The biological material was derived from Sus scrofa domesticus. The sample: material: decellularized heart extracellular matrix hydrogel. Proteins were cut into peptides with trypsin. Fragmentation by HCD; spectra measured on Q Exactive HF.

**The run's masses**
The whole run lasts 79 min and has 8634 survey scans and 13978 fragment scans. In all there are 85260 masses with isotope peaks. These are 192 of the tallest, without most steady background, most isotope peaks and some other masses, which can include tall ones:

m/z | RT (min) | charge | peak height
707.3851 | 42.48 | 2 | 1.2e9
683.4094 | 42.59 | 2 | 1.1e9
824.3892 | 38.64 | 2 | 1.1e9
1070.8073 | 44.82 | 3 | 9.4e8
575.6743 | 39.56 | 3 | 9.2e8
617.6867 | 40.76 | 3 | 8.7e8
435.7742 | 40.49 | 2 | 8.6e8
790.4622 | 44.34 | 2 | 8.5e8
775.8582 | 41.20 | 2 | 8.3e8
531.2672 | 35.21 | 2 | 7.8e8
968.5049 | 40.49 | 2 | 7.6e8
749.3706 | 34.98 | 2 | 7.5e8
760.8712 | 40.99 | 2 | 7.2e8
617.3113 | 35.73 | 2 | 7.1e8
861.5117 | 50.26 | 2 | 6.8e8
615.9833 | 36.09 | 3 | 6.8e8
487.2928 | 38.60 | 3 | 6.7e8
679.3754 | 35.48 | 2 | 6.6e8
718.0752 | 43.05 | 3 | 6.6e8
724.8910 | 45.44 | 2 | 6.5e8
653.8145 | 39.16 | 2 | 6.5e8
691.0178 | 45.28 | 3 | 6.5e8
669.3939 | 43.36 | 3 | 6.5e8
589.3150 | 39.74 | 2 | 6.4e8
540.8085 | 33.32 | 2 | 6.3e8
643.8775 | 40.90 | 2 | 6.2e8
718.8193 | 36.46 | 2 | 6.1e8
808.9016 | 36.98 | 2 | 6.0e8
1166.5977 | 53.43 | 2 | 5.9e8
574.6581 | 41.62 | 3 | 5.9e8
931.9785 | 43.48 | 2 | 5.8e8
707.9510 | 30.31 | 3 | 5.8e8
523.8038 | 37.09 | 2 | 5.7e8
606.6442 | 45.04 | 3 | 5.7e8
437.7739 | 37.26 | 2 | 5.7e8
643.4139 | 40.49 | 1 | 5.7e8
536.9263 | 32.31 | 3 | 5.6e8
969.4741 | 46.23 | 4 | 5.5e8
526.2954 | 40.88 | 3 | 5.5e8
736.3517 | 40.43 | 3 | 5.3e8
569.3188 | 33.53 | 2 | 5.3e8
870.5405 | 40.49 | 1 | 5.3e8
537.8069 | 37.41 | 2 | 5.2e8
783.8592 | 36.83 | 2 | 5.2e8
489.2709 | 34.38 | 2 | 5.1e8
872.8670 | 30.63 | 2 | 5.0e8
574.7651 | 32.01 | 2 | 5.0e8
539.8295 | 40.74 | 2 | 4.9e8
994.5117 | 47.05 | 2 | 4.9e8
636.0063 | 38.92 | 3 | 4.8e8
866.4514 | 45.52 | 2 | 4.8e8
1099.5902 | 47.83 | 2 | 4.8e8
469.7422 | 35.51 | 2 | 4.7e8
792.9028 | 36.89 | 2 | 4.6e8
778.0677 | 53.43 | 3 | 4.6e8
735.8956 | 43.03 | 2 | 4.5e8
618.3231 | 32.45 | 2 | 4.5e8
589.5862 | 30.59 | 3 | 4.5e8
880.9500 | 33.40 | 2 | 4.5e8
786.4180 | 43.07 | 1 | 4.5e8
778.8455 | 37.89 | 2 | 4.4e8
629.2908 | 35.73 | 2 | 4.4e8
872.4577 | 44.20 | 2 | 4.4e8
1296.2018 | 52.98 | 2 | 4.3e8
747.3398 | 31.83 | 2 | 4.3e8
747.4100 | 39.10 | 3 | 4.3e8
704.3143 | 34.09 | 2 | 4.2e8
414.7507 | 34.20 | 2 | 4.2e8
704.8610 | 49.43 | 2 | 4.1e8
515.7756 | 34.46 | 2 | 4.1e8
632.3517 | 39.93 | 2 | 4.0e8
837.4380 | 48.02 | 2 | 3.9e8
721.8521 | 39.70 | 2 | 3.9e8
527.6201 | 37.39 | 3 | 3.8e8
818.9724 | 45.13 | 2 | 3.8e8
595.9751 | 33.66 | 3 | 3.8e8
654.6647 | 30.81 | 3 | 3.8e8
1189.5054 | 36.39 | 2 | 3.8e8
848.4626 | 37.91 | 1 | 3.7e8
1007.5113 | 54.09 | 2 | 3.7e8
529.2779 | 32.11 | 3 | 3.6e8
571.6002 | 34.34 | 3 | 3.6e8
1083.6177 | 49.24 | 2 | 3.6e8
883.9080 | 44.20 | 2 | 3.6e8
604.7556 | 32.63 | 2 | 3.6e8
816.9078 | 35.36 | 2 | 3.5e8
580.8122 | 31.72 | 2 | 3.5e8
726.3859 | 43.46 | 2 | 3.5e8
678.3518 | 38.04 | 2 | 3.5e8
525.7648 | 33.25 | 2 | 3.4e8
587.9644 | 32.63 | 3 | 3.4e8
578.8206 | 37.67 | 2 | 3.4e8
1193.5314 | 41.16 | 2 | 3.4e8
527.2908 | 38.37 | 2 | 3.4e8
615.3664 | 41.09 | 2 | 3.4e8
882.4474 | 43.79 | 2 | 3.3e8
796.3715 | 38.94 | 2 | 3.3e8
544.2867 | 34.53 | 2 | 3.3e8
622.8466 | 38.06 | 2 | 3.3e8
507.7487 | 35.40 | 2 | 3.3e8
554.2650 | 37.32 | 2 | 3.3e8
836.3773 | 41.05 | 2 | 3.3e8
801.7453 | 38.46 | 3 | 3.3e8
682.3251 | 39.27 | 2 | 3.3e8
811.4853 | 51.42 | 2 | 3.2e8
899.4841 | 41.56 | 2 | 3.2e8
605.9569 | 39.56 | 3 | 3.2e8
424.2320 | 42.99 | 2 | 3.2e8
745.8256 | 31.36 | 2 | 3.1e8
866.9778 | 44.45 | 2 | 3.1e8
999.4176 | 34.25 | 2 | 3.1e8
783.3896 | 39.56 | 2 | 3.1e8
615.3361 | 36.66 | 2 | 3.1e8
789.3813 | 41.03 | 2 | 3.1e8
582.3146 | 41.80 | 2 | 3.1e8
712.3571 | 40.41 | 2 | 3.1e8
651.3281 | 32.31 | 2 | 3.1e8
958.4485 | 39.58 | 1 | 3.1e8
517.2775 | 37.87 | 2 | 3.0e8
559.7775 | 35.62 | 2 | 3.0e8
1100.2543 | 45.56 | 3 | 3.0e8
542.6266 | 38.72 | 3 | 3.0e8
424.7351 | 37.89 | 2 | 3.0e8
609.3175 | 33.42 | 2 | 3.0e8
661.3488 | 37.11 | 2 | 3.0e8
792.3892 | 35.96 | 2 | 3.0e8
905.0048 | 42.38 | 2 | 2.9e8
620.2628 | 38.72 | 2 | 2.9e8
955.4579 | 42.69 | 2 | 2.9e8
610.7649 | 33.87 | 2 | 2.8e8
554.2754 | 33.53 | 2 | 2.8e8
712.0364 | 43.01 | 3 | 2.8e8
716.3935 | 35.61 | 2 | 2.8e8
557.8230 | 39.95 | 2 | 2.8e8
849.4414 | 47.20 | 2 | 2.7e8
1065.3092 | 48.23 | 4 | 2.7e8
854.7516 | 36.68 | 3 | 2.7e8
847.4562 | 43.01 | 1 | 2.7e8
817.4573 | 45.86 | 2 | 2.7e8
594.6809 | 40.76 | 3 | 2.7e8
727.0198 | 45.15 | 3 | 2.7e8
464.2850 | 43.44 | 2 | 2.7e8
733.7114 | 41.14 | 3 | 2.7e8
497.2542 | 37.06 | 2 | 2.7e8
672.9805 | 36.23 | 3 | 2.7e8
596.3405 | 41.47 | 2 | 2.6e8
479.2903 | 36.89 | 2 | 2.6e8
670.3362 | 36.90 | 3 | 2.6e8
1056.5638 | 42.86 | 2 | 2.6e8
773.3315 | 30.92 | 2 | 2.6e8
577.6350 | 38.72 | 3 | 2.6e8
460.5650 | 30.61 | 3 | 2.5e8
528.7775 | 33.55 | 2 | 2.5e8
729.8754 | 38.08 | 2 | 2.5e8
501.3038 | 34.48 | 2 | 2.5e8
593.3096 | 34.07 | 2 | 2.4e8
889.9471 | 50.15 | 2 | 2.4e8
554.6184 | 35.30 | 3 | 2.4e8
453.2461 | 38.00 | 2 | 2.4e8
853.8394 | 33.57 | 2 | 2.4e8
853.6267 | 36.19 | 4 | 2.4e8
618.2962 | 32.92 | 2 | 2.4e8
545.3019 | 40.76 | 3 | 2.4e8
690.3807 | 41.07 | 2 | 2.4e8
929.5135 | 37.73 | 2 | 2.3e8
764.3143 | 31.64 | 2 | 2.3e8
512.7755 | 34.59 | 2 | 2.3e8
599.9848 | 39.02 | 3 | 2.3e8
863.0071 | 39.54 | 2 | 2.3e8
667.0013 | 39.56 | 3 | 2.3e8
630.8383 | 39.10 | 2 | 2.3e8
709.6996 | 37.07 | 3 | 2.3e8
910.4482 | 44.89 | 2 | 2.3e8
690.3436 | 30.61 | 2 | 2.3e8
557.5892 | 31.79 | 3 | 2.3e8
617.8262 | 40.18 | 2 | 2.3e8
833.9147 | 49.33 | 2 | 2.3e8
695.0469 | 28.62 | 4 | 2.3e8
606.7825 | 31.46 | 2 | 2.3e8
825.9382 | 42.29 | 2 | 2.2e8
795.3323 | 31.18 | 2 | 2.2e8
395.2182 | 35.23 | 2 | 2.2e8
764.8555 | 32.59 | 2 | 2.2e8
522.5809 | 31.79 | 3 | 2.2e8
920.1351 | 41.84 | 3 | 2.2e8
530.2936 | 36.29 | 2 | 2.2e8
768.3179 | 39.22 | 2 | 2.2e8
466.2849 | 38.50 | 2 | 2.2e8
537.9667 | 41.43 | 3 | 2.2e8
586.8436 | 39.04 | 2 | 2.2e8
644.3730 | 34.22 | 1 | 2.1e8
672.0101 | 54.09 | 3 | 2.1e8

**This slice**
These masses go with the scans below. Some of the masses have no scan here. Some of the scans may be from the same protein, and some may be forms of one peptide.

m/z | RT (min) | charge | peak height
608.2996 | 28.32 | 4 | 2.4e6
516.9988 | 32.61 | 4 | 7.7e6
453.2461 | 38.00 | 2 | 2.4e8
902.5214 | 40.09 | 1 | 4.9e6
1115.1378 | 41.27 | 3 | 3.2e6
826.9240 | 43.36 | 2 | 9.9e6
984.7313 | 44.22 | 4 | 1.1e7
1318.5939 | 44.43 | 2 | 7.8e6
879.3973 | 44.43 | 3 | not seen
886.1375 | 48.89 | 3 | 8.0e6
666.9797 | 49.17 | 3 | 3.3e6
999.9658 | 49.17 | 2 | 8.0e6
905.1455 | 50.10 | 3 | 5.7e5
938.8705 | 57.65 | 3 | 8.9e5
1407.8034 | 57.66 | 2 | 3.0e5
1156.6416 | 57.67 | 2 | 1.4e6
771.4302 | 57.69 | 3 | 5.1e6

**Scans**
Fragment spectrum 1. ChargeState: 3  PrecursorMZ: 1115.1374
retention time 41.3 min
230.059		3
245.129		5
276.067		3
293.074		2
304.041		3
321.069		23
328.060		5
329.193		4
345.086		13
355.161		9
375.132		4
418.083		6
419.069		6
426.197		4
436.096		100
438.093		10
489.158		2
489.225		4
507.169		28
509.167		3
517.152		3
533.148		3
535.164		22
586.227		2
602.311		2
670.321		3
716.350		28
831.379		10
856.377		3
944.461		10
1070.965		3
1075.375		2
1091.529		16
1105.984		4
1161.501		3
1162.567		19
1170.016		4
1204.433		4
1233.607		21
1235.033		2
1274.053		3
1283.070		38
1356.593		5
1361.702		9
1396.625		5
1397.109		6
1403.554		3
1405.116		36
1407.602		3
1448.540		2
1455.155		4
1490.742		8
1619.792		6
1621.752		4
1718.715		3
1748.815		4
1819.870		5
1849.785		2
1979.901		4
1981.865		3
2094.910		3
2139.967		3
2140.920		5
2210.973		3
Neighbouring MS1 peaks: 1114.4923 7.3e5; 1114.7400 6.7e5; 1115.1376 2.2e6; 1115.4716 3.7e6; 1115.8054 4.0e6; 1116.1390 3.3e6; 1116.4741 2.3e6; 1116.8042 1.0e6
Assignment: C[Carbamidomethyl]C[Carbamidomethyl]DVPFPEQAC[Carbamidomethyl]C[Carbamidomethyl]AEEEKAAFIDNLC[Carbamidomethyl]GPR (prob. 99%)
Protein: Extracellular matrix protein 1 (ECM1, A0A0B8RTR5)
Explained peaks:
y3 329.193
y4 489.225
y5 602.311
y6 716.350
y7 831.379
y8 944.461
y9 1091.529
y10 1162.567
y11 1233.607
y12 1361.702
y13 1490.742
y14 1619.792
y15 1748.815
y16 1819.870
y17 1979.901
y19 2210.973
y19(2+) 1105.984
y20(2+) 1170.016
y22(2+) 1283.070
y23(2+) 1356.593
y24(2+) 1405.116
b2 321.069
b3 436.096
b4 535.164
y20-NH3(2+) 1161.501
y22-H2O(2+) 1274.053
b3-H2O 418.083
b4-H2O 517.152
a2 293.074
a4 507.169
int. PF 245.129
int. C[Carbamidomethyl]D 276.067
int. PEQ 355.161
int. C[Carbamidomethyl]DV 375.132
int. PEQA 426.197
int. PEQAC[Carbamidomethyl] 586.227
int. PFPEQA 670.321

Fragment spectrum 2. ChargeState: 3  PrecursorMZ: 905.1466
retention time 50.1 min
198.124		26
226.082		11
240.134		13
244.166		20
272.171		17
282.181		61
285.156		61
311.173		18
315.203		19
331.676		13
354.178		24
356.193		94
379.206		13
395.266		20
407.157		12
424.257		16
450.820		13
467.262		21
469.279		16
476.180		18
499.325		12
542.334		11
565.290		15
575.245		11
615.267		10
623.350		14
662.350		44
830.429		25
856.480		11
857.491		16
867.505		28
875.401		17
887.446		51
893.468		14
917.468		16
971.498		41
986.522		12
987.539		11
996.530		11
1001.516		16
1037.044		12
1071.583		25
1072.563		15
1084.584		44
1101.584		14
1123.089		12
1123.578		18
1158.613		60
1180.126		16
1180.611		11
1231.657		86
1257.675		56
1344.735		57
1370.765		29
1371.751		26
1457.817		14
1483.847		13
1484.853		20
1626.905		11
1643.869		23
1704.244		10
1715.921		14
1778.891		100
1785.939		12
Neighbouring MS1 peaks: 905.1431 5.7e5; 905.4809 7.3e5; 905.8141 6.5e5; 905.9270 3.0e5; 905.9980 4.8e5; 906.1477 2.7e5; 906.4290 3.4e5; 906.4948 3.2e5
Assignment: [Carbamidomethyl]-INALTAASEAAC[Carbamidomethyl]LIVSVDETIKNPR (prob. 70%)
Protein: T-complex protein 1 subunit eta (CCT7, A0A8D1JBV0), if the peptide is right
Explained peaks:
y2 272.171
y7 857.491
y9 1071.583
y10 1158.613
y11 1257.675
y12 1370.765
y13 1483.847
y14 1643.869
y16 1785.939
y16(2+) 893.468
y18(2+) 1001.516
y19(2+) 1037.044
y20(2+) 1072.563
y21(2+) 1123.089
b2 285.156
b3 356.193
b4 469.279
b6-H2O 623.350
y13+i 1484.853

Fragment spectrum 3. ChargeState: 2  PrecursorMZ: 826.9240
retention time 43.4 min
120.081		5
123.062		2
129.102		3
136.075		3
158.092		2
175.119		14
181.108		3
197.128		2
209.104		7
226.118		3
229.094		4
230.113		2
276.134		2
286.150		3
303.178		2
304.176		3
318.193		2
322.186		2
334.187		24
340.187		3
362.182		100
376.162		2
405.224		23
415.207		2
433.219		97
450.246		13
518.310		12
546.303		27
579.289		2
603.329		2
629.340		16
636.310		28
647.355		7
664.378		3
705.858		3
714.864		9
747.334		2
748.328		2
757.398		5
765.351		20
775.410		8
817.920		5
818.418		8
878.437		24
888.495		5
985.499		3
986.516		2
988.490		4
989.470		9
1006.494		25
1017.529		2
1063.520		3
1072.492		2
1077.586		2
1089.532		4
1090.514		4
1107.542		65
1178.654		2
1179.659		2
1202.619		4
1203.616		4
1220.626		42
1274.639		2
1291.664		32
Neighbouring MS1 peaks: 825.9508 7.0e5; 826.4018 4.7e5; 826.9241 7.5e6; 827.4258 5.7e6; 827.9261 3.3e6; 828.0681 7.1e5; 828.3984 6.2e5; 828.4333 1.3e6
Assignment: [Gln->pyro-Glu]-QLHALTQLEGEFQR (prob. 99%)
Protein: Extracellular matrix protein 1 (ECM1, A0A0B8RTR5)
Explained peaks:
y1 175.119
y2 303.178
y3 450.246
y4 579.289
y5 636.310
y6 765.351
y7 878.437
y8 1006.494
y9 1107.542
y10 1220.626
y11 1291.664
y12(2+) 714.864
b3 362.182
b4 433.219
b5 546.303
b6 647.355
b7 775.410
b8 888.495
b9 1017.529
y1-NH3 158.092
y2-NH3 286.150
y6-NH3 748.328
y8-H2O 988.490
y8-NH3 989.470
y9-H2O 1089.532
y9-NH3 1090.514
y10-H2O 1202.619
y11-NH3 1274.639
y12-H2O(2+) 705.858
b4-H2O 415.207
b6-H2O 629.340
b7-H2O 757.398
a2 197.128
a3 334.187
a4 405.224
a5 518.310
prec-H2O(2+) 817.920
int. HA-CO 181.108
int. HA 209.104
int. TQ 230.113
int. FQ 276.134
int. LHA 322.186
imm(F) 120.081
prec-H2O(2+)+i 818.418
y10-H2O+i 1203.616

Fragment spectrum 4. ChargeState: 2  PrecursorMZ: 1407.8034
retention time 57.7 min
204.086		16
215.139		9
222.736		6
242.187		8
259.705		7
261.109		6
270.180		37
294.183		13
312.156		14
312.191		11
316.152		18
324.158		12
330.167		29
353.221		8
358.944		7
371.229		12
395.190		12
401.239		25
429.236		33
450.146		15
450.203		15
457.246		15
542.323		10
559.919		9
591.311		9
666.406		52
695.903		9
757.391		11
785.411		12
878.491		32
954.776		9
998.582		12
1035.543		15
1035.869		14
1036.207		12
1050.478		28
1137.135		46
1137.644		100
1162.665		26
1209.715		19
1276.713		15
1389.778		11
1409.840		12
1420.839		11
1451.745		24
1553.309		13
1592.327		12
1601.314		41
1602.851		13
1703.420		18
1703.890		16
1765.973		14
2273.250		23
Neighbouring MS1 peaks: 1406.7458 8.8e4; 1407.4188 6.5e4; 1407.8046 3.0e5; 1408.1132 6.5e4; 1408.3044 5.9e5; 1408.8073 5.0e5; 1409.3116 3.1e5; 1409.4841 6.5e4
Assignment: ITDVIPPEAINELTVLVLVNTIYFK (prob. 90%)
Protein: Antithrombin-III (Q7M364)
Explained peaks:
y2 294.183
y3 457.246
y6 785.411
y10 1209.715
y12 1409.840
y20 2273.250
y20(2+) 1137.135
b2 215.139
b3 330.167
b4 429.236
b5 542.323
b3-H2O 312.156
a4 401.239
int. TDV 316.152
int. PPE 324.158
int. PPEA 395.190
y20(2+)+i 1137.644

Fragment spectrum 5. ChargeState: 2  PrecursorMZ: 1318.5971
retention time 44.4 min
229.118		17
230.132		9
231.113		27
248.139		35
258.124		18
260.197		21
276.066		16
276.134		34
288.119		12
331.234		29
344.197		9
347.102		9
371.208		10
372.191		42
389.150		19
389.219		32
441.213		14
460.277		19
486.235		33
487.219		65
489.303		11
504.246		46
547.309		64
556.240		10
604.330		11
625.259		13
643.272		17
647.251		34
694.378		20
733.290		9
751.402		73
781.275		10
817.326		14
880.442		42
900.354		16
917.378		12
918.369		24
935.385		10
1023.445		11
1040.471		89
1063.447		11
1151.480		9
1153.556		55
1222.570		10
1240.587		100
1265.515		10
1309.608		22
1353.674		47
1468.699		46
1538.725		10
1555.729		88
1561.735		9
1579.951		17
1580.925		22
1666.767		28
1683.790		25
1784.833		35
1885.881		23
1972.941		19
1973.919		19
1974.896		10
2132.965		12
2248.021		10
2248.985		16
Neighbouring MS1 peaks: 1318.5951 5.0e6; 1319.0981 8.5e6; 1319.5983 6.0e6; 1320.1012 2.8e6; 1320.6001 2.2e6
Assignment: QFLDC[Carbamidomethyl]STTQSDLSLC[Carbamidomethyl]EGFSEALK (prob. 99%)
Protein: Coiled-coil-helix-coiled-coil-helix domain containing 10 (CHCHD10, A0A4X1V0Z4)
Explained peaks:
y2 260.197
y3 331.234
y4 460.277
y5 547.309
y6 694.378
y7 751.402
y8 880.442
y9 1040.471
y10 1153.556
y11 1240.587
y12 1353.674
y13 1468.699
y14 1555.729
y15 1683.790
y16 1784.833
y17 1885.881
y19 2132.965
b2 276.134
b3 389.219
b4 504.246
y9-NH3 1023.445
y11-H2O 1222.570
y15-NH3 1666.767
b2-H2O 258.124
b3-H2O 371.208
b3-NH3 372.191
b4-H2O 486.235
b4-NH3 487.219
b5-NH3 647.251
b6-H2O 733.290
b8-H2O 935.385
b9-H2O 1063.447
b11-H2O 1265.515
a2 248.139
int. LD 229.118
int. DC[Carbamidomethyl] 276.066
int. SEA 288.119
int. C[Carbamidomethyl]EG 347.102
int. LDC[Carbamidomethyl] 389.150

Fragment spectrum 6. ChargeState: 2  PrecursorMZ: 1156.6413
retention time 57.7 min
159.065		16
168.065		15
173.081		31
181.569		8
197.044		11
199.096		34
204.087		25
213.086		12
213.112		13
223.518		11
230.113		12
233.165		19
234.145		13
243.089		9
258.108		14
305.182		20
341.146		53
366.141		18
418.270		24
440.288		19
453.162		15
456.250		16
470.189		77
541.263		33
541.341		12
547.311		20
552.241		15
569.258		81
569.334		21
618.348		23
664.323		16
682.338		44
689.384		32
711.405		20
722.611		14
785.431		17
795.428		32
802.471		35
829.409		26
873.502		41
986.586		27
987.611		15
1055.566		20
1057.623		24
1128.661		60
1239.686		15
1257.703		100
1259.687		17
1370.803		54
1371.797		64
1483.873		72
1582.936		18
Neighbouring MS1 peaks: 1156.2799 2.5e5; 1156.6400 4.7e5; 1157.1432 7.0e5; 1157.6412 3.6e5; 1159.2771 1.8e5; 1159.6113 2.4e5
Assignment: IFPDQEVLLEAALALAAEIASK (prob. 99%)
Protein: Delta(3,5)-Delta(2,4)-dienoyl-CoA isomerase, mitochondrial (A0A8D1XL17)
Explained peaks:
y2 234.145
y3 305.182
y4 418.270
y5 547.311
y6 618.348
y7 689.384
y8 802.471
y9 873.502
y10 986.586
y11 1057.623
y12 1128.661
y13 1257.703
y14 1370.803
y15 1483.873
y16 1582.936
b7 829.409
b9 1055.566
y8-NH3 785.431
y13-H2O 1239.686
a2 233.165
int. PD 213.086
int. QE-CO 230.113
int. QE 258.108
int. PDQ 341.146
int. PDQE 470.189
int. PDQEV 569.258
int. PDQEVL 682.338
y14+i 1371.797

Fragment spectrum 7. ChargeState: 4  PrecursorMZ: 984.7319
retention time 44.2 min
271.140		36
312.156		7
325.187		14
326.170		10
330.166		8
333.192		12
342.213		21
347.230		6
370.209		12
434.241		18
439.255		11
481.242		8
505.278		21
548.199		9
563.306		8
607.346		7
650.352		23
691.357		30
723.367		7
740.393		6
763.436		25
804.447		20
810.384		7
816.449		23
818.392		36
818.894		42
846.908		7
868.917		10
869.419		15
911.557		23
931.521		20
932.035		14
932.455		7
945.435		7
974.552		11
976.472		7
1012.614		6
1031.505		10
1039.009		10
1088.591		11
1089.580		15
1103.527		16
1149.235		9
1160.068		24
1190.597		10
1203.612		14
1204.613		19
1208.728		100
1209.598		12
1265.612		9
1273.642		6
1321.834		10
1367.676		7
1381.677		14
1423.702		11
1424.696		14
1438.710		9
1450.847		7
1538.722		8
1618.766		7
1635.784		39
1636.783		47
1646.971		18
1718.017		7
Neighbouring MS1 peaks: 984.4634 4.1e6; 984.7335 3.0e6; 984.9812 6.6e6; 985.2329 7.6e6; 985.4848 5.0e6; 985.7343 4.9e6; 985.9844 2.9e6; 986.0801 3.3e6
Assignment: not identified

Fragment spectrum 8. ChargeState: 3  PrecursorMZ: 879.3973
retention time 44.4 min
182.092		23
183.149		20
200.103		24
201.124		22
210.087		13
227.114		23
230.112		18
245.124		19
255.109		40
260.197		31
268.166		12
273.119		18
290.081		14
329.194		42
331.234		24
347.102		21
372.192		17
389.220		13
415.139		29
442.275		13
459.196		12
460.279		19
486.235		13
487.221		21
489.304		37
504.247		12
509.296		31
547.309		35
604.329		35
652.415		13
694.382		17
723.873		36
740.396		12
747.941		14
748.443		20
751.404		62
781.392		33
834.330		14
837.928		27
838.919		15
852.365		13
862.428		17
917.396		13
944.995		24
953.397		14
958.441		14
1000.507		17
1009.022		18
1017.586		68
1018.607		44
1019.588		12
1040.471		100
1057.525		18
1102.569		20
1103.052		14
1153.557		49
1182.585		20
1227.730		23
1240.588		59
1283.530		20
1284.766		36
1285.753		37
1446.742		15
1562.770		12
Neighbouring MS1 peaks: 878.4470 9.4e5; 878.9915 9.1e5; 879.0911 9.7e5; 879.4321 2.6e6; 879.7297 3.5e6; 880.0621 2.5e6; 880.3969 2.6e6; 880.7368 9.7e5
The same neutral mass as scan 5, in a different charge state and at about the same time. The peaks in common include scan 5's y3, y4, y5, y6, y7, y9, y10 and y11.
Assignment: QFLDC[Carbamidomethyl]STTQSDLSLC[Carbamidomethyl]EGFSEALK (prob. 99%)
Protein: Coiled-coil-helix-coiled-coil-helix domain containing 10 (CHCHD10, A0A4X1V0Z4)
Explained peaks:
y2 260.197
y3 331.234
y4 460.279
y5 547.309
y6 694.382
y7 751.404
y9 1040.471
y10 1153.557
y11 1240.588
b3 389.220
b4 504.247
b7 852.365
b8 953.397
b11 1283.530
y4-H2O 442.275
y8-H2O 862.428
b3-NH3 372.192
b4-H2O 486.235
b4-NH3 487.221
int. C[Carbamidomethyl]EG 347.102

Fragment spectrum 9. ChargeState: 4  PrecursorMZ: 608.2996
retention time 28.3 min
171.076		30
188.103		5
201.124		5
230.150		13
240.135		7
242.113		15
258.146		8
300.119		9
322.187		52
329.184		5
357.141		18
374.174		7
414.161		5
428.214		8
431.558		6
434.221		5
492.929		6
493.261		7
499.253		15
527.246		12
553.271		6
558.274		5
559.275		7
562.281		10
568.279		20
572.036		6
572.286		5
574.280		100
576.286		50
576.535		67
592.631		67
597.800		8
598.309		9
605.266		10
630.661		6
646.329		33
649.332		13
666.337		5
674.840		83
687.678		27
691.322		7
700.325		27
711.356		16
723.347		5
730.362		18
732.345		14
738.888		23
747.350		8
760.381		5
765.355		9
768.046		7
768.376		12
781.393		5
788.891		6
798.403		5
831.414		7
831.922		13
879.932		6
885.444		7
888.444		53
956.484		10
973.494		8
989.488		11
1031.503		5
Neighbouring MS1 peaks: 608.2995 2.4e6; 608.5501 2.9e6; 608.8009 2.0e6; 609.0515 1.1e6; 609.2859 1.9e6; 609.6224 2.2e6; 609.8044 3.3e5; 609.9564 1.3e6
Assignment: not identified

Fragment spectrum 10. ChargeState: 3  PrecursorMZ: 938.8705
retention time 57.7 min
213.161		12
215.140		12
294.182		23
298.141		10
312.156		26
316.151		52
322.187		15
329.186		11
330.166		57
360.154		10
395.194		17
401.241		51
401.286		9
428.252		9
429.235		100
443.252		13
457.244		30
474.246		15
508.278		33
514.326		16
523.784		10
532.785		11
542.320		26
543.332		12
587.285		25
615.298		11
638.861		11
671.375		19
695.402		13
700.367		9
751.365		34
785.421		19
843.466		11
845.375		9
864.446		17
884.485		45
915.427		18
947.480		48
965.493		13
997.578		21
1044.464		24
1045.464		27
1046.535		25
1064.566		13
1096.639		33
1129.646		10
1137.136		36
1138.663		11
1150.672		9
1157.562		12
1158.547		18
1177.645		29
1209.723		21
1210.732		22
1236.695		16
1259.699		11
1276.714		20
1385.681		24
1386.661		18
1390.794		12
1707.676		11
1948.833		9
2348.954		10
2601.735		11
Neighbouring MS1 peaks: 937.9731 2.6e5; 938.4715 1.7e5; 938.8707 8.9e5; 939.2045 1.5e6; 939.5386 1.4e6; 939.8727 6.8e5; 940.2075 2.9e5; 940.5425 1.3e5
Same neutral mass as scan 4, in a different charge state and at about the same time. Recurring here: that scan's b3, b4, b5, y2, y3, y6, y10 and y20(2+).
Assignment: ITDVIPPEAINELTVLVLVNTIYFK (prob. 95%)
Protein: Antithrombin-III (Q7M364)
Explained peaks:
y2 294.182
y3 457.244
y5 671.375
y6 785.421
y7 884.485
y8 997.578
y9 1096.639
y10 1209.723
y20(2+) 1137.136
b2 215.140
b3 330.166
b4 429.235
b5 542.320
b3-H2O 312.156
a4 401.241
a5 514.326
int. PEA 298.141
int. TDV 316.151
int. PPEA 395.194
int. LVNT 428.252
int. ELTV 443.252
int. PPEAI 508.278
y10+i 1210.732

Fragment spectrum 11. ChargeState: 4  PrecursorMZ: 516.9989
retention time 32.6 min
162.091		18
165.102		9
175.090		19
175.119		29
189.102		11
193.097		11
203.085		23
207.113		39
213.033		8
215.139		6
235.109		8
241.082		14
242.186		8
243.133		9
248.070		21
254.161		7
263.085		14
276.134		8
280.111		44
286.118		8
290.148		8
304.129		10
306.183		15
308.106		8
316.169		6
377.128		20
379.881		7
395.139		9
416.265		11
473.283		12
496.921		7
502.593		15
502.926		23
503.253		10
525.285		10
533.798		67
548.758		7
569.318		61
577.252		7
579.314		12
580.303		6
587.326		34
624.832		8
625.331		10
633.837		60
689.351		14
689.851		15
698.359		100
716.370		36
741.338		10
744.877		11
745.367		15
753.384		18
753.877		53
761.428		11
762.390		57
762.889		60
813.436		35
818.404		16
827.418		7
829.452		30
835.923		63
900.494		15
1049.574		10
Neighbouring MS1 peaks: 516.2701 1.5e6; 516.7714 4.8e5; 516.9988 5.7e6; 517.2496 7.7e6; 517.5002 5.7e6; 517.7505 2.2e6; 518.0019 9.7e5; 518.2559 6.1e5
Assignment: FSC[Carbamidomethyl]FQEEAPRPHYQLR (prob. 99%)
Protein: Extracellular matrix protein 1 (ECM1, A0A0B8RTR5)
Explained peaks:
y1 175.119
y3 416.265
y6 813.436
y8(2+) 533.798
y9(2+) 569.318
y9(3+) 379.881
y10(2+) 633.837
y11(2+) 698.359
y12(2+) 762.390
y13(2+) 835.923
b2 235.109
b3 395.139
y8-NH3 1049.574
y8-NH3(2+) 525.285
y10-H2O(2+) 624.832
y10-NH3(2+) 625.331
y11-H2O(2+) 689.351
y11-NH3(2+) 689.851
y12-H2O(2+) 753.384
y12-NH3(2+) 753.877
y13-NH3(2+) 827.418
b3-H2O 377.128
a2 207.113
int. SC[Carbamidomethyl] 248.070
int. PR 254.161
int. FQ 276.134
int. C[Carbamidomethyl]F-CO 280.111
int. C[Carbamidomethyl]F 308.106
y12(2+)+i 762.889

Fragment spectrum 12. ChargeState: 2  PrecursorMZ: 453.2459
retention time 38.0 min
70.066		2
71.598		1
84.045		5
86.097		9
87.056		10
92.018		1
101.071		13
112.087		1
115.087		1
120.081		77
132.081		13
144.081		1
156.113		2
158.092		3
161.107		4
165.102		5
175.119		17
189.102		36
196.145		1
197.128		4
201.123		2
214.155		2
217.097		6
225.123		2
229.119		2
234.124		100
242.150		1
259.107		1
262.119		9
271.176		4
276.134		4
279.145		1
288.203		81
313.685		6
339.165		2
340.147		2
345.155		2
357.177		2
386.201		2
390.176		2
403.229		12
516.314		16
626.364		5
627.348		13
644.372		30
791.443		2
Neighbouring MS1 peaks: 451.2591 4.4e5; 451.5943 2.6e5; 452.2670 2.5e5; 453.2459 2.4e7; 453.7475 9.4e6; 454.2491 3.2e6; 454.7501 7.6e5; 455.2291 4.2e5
Assignment: FNQLDLR (prob. 75%)
Explained peaks:
y1 175.119
y2 288.203
y3 403.229
y4 516.314
y5 644.372
b2 262.119
b3 390.176
y1-NH3 158.092
y2-NH3 271.176
y3-NH3 386.201
y5-H2O 626.364
y5-NH3 627.348
y5-H2O(2+) 313.685
a2 234.124
int. LD-CO 201.123
int. QL-CO 214.155
int. LD 229.119
int. QL 242.150
int. QLD 357.177
imm(Q-NH3) 84.045
imm(L/I) 86.097
imm(N) 87.056
imm(Q) 101.071
imm(R-NH3) 112.087
imm(F) 120.081

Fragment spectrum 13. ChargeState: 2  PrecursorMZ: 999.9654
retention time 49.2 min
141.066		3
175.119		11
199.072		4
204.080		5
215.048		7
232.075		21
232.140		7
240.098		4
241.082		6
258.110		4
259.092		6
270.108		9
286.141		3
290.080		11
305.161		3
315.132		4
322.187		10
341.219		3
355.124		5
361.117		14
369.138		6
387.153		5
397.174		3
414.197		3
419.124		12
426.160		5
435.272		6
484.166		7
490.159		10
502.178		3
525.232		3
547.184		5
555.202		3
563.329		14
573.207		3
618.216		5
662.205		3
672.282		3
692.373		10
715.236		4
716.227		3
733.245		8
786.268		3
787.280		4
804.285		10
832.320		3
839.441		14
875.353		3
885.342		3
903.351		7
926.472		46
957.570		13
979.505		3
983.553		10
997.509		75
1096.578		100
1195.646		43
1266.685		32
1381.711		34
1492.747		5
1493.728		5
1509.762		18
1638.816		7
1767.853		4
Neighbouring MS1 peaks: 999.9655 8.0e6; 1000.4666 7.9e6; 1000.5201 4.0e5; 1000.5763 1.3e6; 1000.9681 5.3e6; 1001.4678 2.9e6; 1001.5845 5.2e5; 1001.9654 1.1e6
Assignment: AC[Carbamidomethyl]EEQDAVVASFEQLFR (prob. 99%)
Protein: Hyaluronan and proteoglycan link protein 3 (HAPLN3, A0A4X1U6R5)
Explained peaks:
y1 175.119
y2 322.187
y3 435.272
y4 563.329
y5 692.373
y6 839.441
y7 926.472
y8 997.509
y9 1096.578
y10 1195.646
y11 1266.685
y12 1381.711
y13 1509.762
y14 1638.816
y15 1767.853
b2 232.075
b3 361.117
b4 490.159
b5 618.216
b6 733.245
b7 804.285
b8 903.351
y2-NH3 305.161
y8-H2O 979.505
y13-NH3 1492.747
b6-H2O 715.236
b7-H2O 786.268
b8-H2O 885.342
a2 204.080
a8 875.353
int. EQ-H2O 240.098
int. EE-H2O 241.082
int. EQ 258.110
int. EE 259.092
int. DAV 286.141
int. C[Carbamidomethyl]E 290.080
int. QDA 315.132
int. AVVA 341.219
int. EEQ-H2O 369.138
int. EEQ 387.153
int. QDAV 414.197
int. C[Carbamidomethyl]EE 419.124
int. EEQD 502.178
int. C[Carbamidomethyl]EEQ 547.184

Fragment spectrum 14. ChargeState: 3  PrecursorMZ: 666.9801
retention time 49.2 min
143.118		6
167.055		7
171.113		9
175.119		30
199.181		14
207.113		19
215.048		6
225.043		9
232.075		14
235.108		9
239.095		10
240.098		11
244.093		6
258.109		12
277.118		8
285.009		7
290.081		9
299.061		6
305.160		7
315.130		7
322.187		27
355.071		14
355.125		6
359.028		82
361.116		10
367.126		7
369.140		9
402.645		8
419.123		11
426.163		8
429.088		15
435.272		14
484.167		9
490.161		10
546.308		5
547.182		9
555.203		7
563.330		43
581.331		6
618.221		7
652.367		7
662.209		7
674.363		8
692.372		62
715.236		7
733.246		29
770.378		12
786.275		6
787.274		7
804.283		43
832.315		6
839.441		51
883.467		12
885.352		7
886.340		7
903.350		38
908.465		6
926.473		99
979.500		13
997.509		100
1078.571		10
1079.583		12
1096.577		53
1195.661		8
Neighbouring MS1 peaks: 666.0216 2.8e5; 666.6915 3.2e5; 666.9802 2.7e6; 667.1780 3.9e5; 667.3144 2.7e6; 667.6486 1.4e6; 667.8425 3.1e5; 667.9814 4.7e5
Same neutral mass as scan 13, in a different charge state and at about the same time. Recurring here: that scan's y2, y3, y4, y5, y6, y7, y8 and y9.
Assignment: AC[Carbamidomethyl]EEQDAVVASFEQLFR (prob. 99%)
Protein: Hyaluronan and proteoglycan link protein 3 (HAPLN3, A0A4X1U6R5)
Explained peaks:
y1 175.119
y2 322.187
y3 435.272
y4 563.330
y5 692.372
y6 839.441
y7 926.473
y8 997.509
y9 1096.577
b2 232.075
b3 361.116
b4 490.161
b5 618.221
b6 733.246
b7 804.283
b8 903.350
y2-NH3 305.160
y4-NH3 546.308
y5-H2O 674.363
y7-H2O 908.465
y8-H2O 979.500
y9-H2O 1078.571
b6-H2O 715.236
b7-H2O 786.275
int. AV-CO 143.118
int. AV 171.113
int. SF-CO 207.113
int. SF 235.108
int. EQ-H2O 240.098
int. QD 244.093
int. EQ 258.109
int. FE 277.118
int. C[Carbamidomethyl]E 290.081
int. QDA 315.130
int. C[Carbamidomethyl]EE 419.123
int. C[Carbamidomethyl]EEQ 547.182
y9-H2O+i 1079.583

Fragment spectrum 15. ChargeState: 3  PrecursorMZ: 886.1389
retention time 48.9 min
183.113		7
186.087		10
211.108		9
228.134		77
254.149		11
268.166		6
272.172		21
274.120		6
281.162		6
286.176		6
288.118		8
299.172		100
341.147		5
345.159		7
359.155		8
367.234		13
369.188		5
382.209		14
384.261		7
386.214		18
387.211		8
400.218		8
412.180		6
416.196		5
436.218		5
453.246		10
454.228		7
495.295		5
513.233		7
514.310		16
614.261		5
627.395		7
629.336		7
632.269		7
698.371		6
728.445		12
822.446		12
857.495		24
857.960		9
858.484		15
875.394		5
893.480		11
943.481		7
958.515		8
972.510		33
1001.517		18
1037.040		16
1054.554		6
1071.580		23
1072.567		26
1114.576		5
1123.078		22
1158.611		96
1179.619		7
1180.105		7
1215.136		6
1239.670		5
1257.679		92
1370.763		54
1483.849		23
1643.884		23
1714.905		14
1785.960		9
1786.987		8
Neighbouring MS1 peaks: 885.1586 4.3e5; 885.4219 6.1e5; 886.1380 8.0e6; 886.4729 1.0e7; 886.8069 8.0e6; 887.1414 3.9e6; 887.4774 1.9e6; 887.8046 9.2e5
Assignment: INALTAASEAAC[Carbamidomethyl]LIVSVDETIKNPR (prob. 99%)
Protein: T-complex protein 1 subunit eta (CCT7, A0A8D1JBV0)
Explained peaks:
y2 272.172
y3 386.214
y4 514.310
y5 627.395
y6 728.445
y8 972.510
y9 1071.580
y10 1158.611
y11 1257.679
y12 1370.763
y13 1483.849
y14 1643.884
y14(2+) 822.446
y15 1714.905
y15(2+) 857.960
y16 1785.960
y16(2+) 893.480
y18(2+) 1001.517
y19(2+) 1037.040
y21(2+) 1123.078
y22(2+) 1179.619
y23(2+) 1215.136
b2 228.134
b3 299.172
y3-NH3 369.188
y9-NH3 1054.554
y11-H2O 1239.670
b2-NH3 211.108
b3-H2O 281.162
b5-H2O 495.295
int. NA 186.087
int. ALT-H2O 268.166
int. C[Carbamidomethyl]L 274.120
int. ALT 286.176
int. ASE 288.118
int. AC[Carbamidomethyl]L 345.159
int. AASE 359.155
int. NALT 400.218
int. AAC[Carbamidomethyl]L 416.196

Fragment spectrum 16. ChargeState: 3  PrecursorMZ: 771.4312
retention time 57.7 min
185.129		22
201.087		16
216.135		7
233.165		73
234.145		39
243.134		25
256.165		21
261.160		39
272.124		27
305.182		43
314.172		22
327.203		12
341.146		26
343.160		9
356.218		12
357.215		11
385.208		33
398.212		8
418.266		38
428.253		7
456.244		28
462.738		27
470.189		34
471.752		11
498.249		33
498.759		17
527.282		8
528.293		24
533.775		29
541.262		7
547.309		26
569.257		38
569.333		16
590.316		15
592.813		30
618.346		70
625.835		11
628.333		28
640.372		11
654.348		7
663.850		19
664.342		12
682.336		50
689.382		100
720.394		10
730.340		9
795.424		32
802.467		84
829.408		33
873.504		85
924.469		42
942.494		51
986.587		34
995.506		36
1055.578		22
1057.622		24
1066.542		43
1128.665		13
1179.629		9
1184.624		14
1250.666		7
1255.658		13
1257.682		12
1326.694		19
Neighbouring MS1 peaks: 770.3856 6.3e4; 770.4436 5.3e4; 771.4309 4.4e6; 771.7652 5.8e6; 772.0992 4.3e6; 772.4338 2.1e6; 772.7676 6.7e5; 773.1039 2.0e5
Same neutral mass as scan 6, at another charge and at about the same time. The peaks in common include that scan's y5, y6, y7, y8, y9, y10, y11 and y12.
Assignment: IFPDQEVLLEAALALAAEIASK (prob. 99%)
Protein: Delta(3,5)-Delta(2,4)-dienoyl-CoA isomerase, mitochondrial (A0A8D1XL17)
Explained peaks:
y2 234.145
y3 305.182
y4 418.266
y5 547.309
y6 618.346
y7 689.382
y8 802.467
y9 873.504
y10 986.587
y11 1057.622
y12 1128.665
b2 261.160
b6 730.340
b7 829.408
b8 942.494
b9 1055.578
b10 1184.624
b11 1255.658
b12 1326.694
y2-H2O 216.135
y9-H2O(2+) 428.253
a2 233.165
int. AL 185.129
int. EA 201.087
int. LE 243.134
int. AAL 256.165
int. EAA 272.124
int. LEA 314.172
int. AALA 327.203
int. PDQ 341.146
int. LLE 356.218
int. LEAA 385.208
int. PDQE 470.189
int. PDQEV 569.257
int. PDQEVL 682.336

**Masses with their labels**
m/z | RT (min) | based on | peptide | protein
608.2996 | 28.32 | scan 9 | not assigned | -
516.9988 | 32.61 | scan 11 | FSC[Carbamidomethyl]FQEEAPRPHYQLR | ECM1
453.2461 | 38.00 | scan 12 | FNQLDLR (uncertain) | -
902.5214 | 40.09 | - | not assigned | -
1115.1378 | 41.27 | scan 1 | C[Carbamidomethyl]C[Carbamidomethyl]DVPFPEQAC[Carbamidomethyl]C[Carbamidomethyl]AEEEKAAFIDNLC[Carbamidomethyl]GPR | ECM1
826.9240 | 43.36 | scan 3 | [Gln->pyro-Glu]-QLHALTQLEGEFQR | ECM1
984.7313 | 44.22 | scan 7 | not assigned | -
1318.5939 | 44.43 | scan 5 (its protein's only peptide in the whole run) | QFLDC[Carbamidomethyl]STTQSDLSLC[Carbamidomethyl]EGFSEALK | CHCHD10 (rests on one peptide)
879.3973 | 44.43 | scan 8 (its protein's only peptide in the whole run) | QFLDC[Carbamidomethyl]STTQSDLSLC[Carbamidomethyl]EGFSEALK | CHCHD10 (rests on one peptide)
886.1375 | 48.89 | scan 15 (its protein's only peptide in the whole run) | INALTAASEAAC[Carbamidomethyl]LIVSVDETIKNPR | CCT7 (rests on one peptide)
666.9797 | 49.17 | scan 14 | AC[Carbamidomethyl]EEQDAVVASFEQLFR | HAPLN3
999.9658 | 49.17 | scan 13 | AC[Carbamidomethyl]EEQDAVVASFEQLFR | HAPLN3
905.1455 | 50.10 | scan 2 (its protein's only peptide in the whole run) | [Carbamidomethyl]-INALTAASEAAC[Carbamidomethyl]LIVSVDETIKNPR (uncertain) | CCT7, if the peptide is right (rests on one peptide)
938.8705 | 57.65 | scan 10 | ITDVIPPEAINELTVLVLVNTIYFK | Antithrombin-III (Q7M364)
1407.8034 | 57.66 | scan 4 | ITDVIPPEAINELTVLVLVNTIYFK | Antithrombin-III (Q7M364)
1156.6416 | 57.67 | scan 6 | IFPDQEVLLEAALALAAEIASK | Delta(3,5)-Delta(2,4)-dienoyl-CoA isomerase, mitochondrial (A0A8D1XL17)
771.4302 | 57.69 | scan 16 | IFPDQEVLLEAALALAAEIASK | Delta(3,5)-Delta(2,4)-dienoyl-CoA isomerase, mitochondrial (A0A8D1XL17)

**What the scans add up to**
- Scans 1, 3 and 11: 3 peptides of Extracellular matrix protein 1 (ECM1, A0A0B8RTR5). These scans cover residues 268-283, 335-348 and 450-477 of its 541 residues.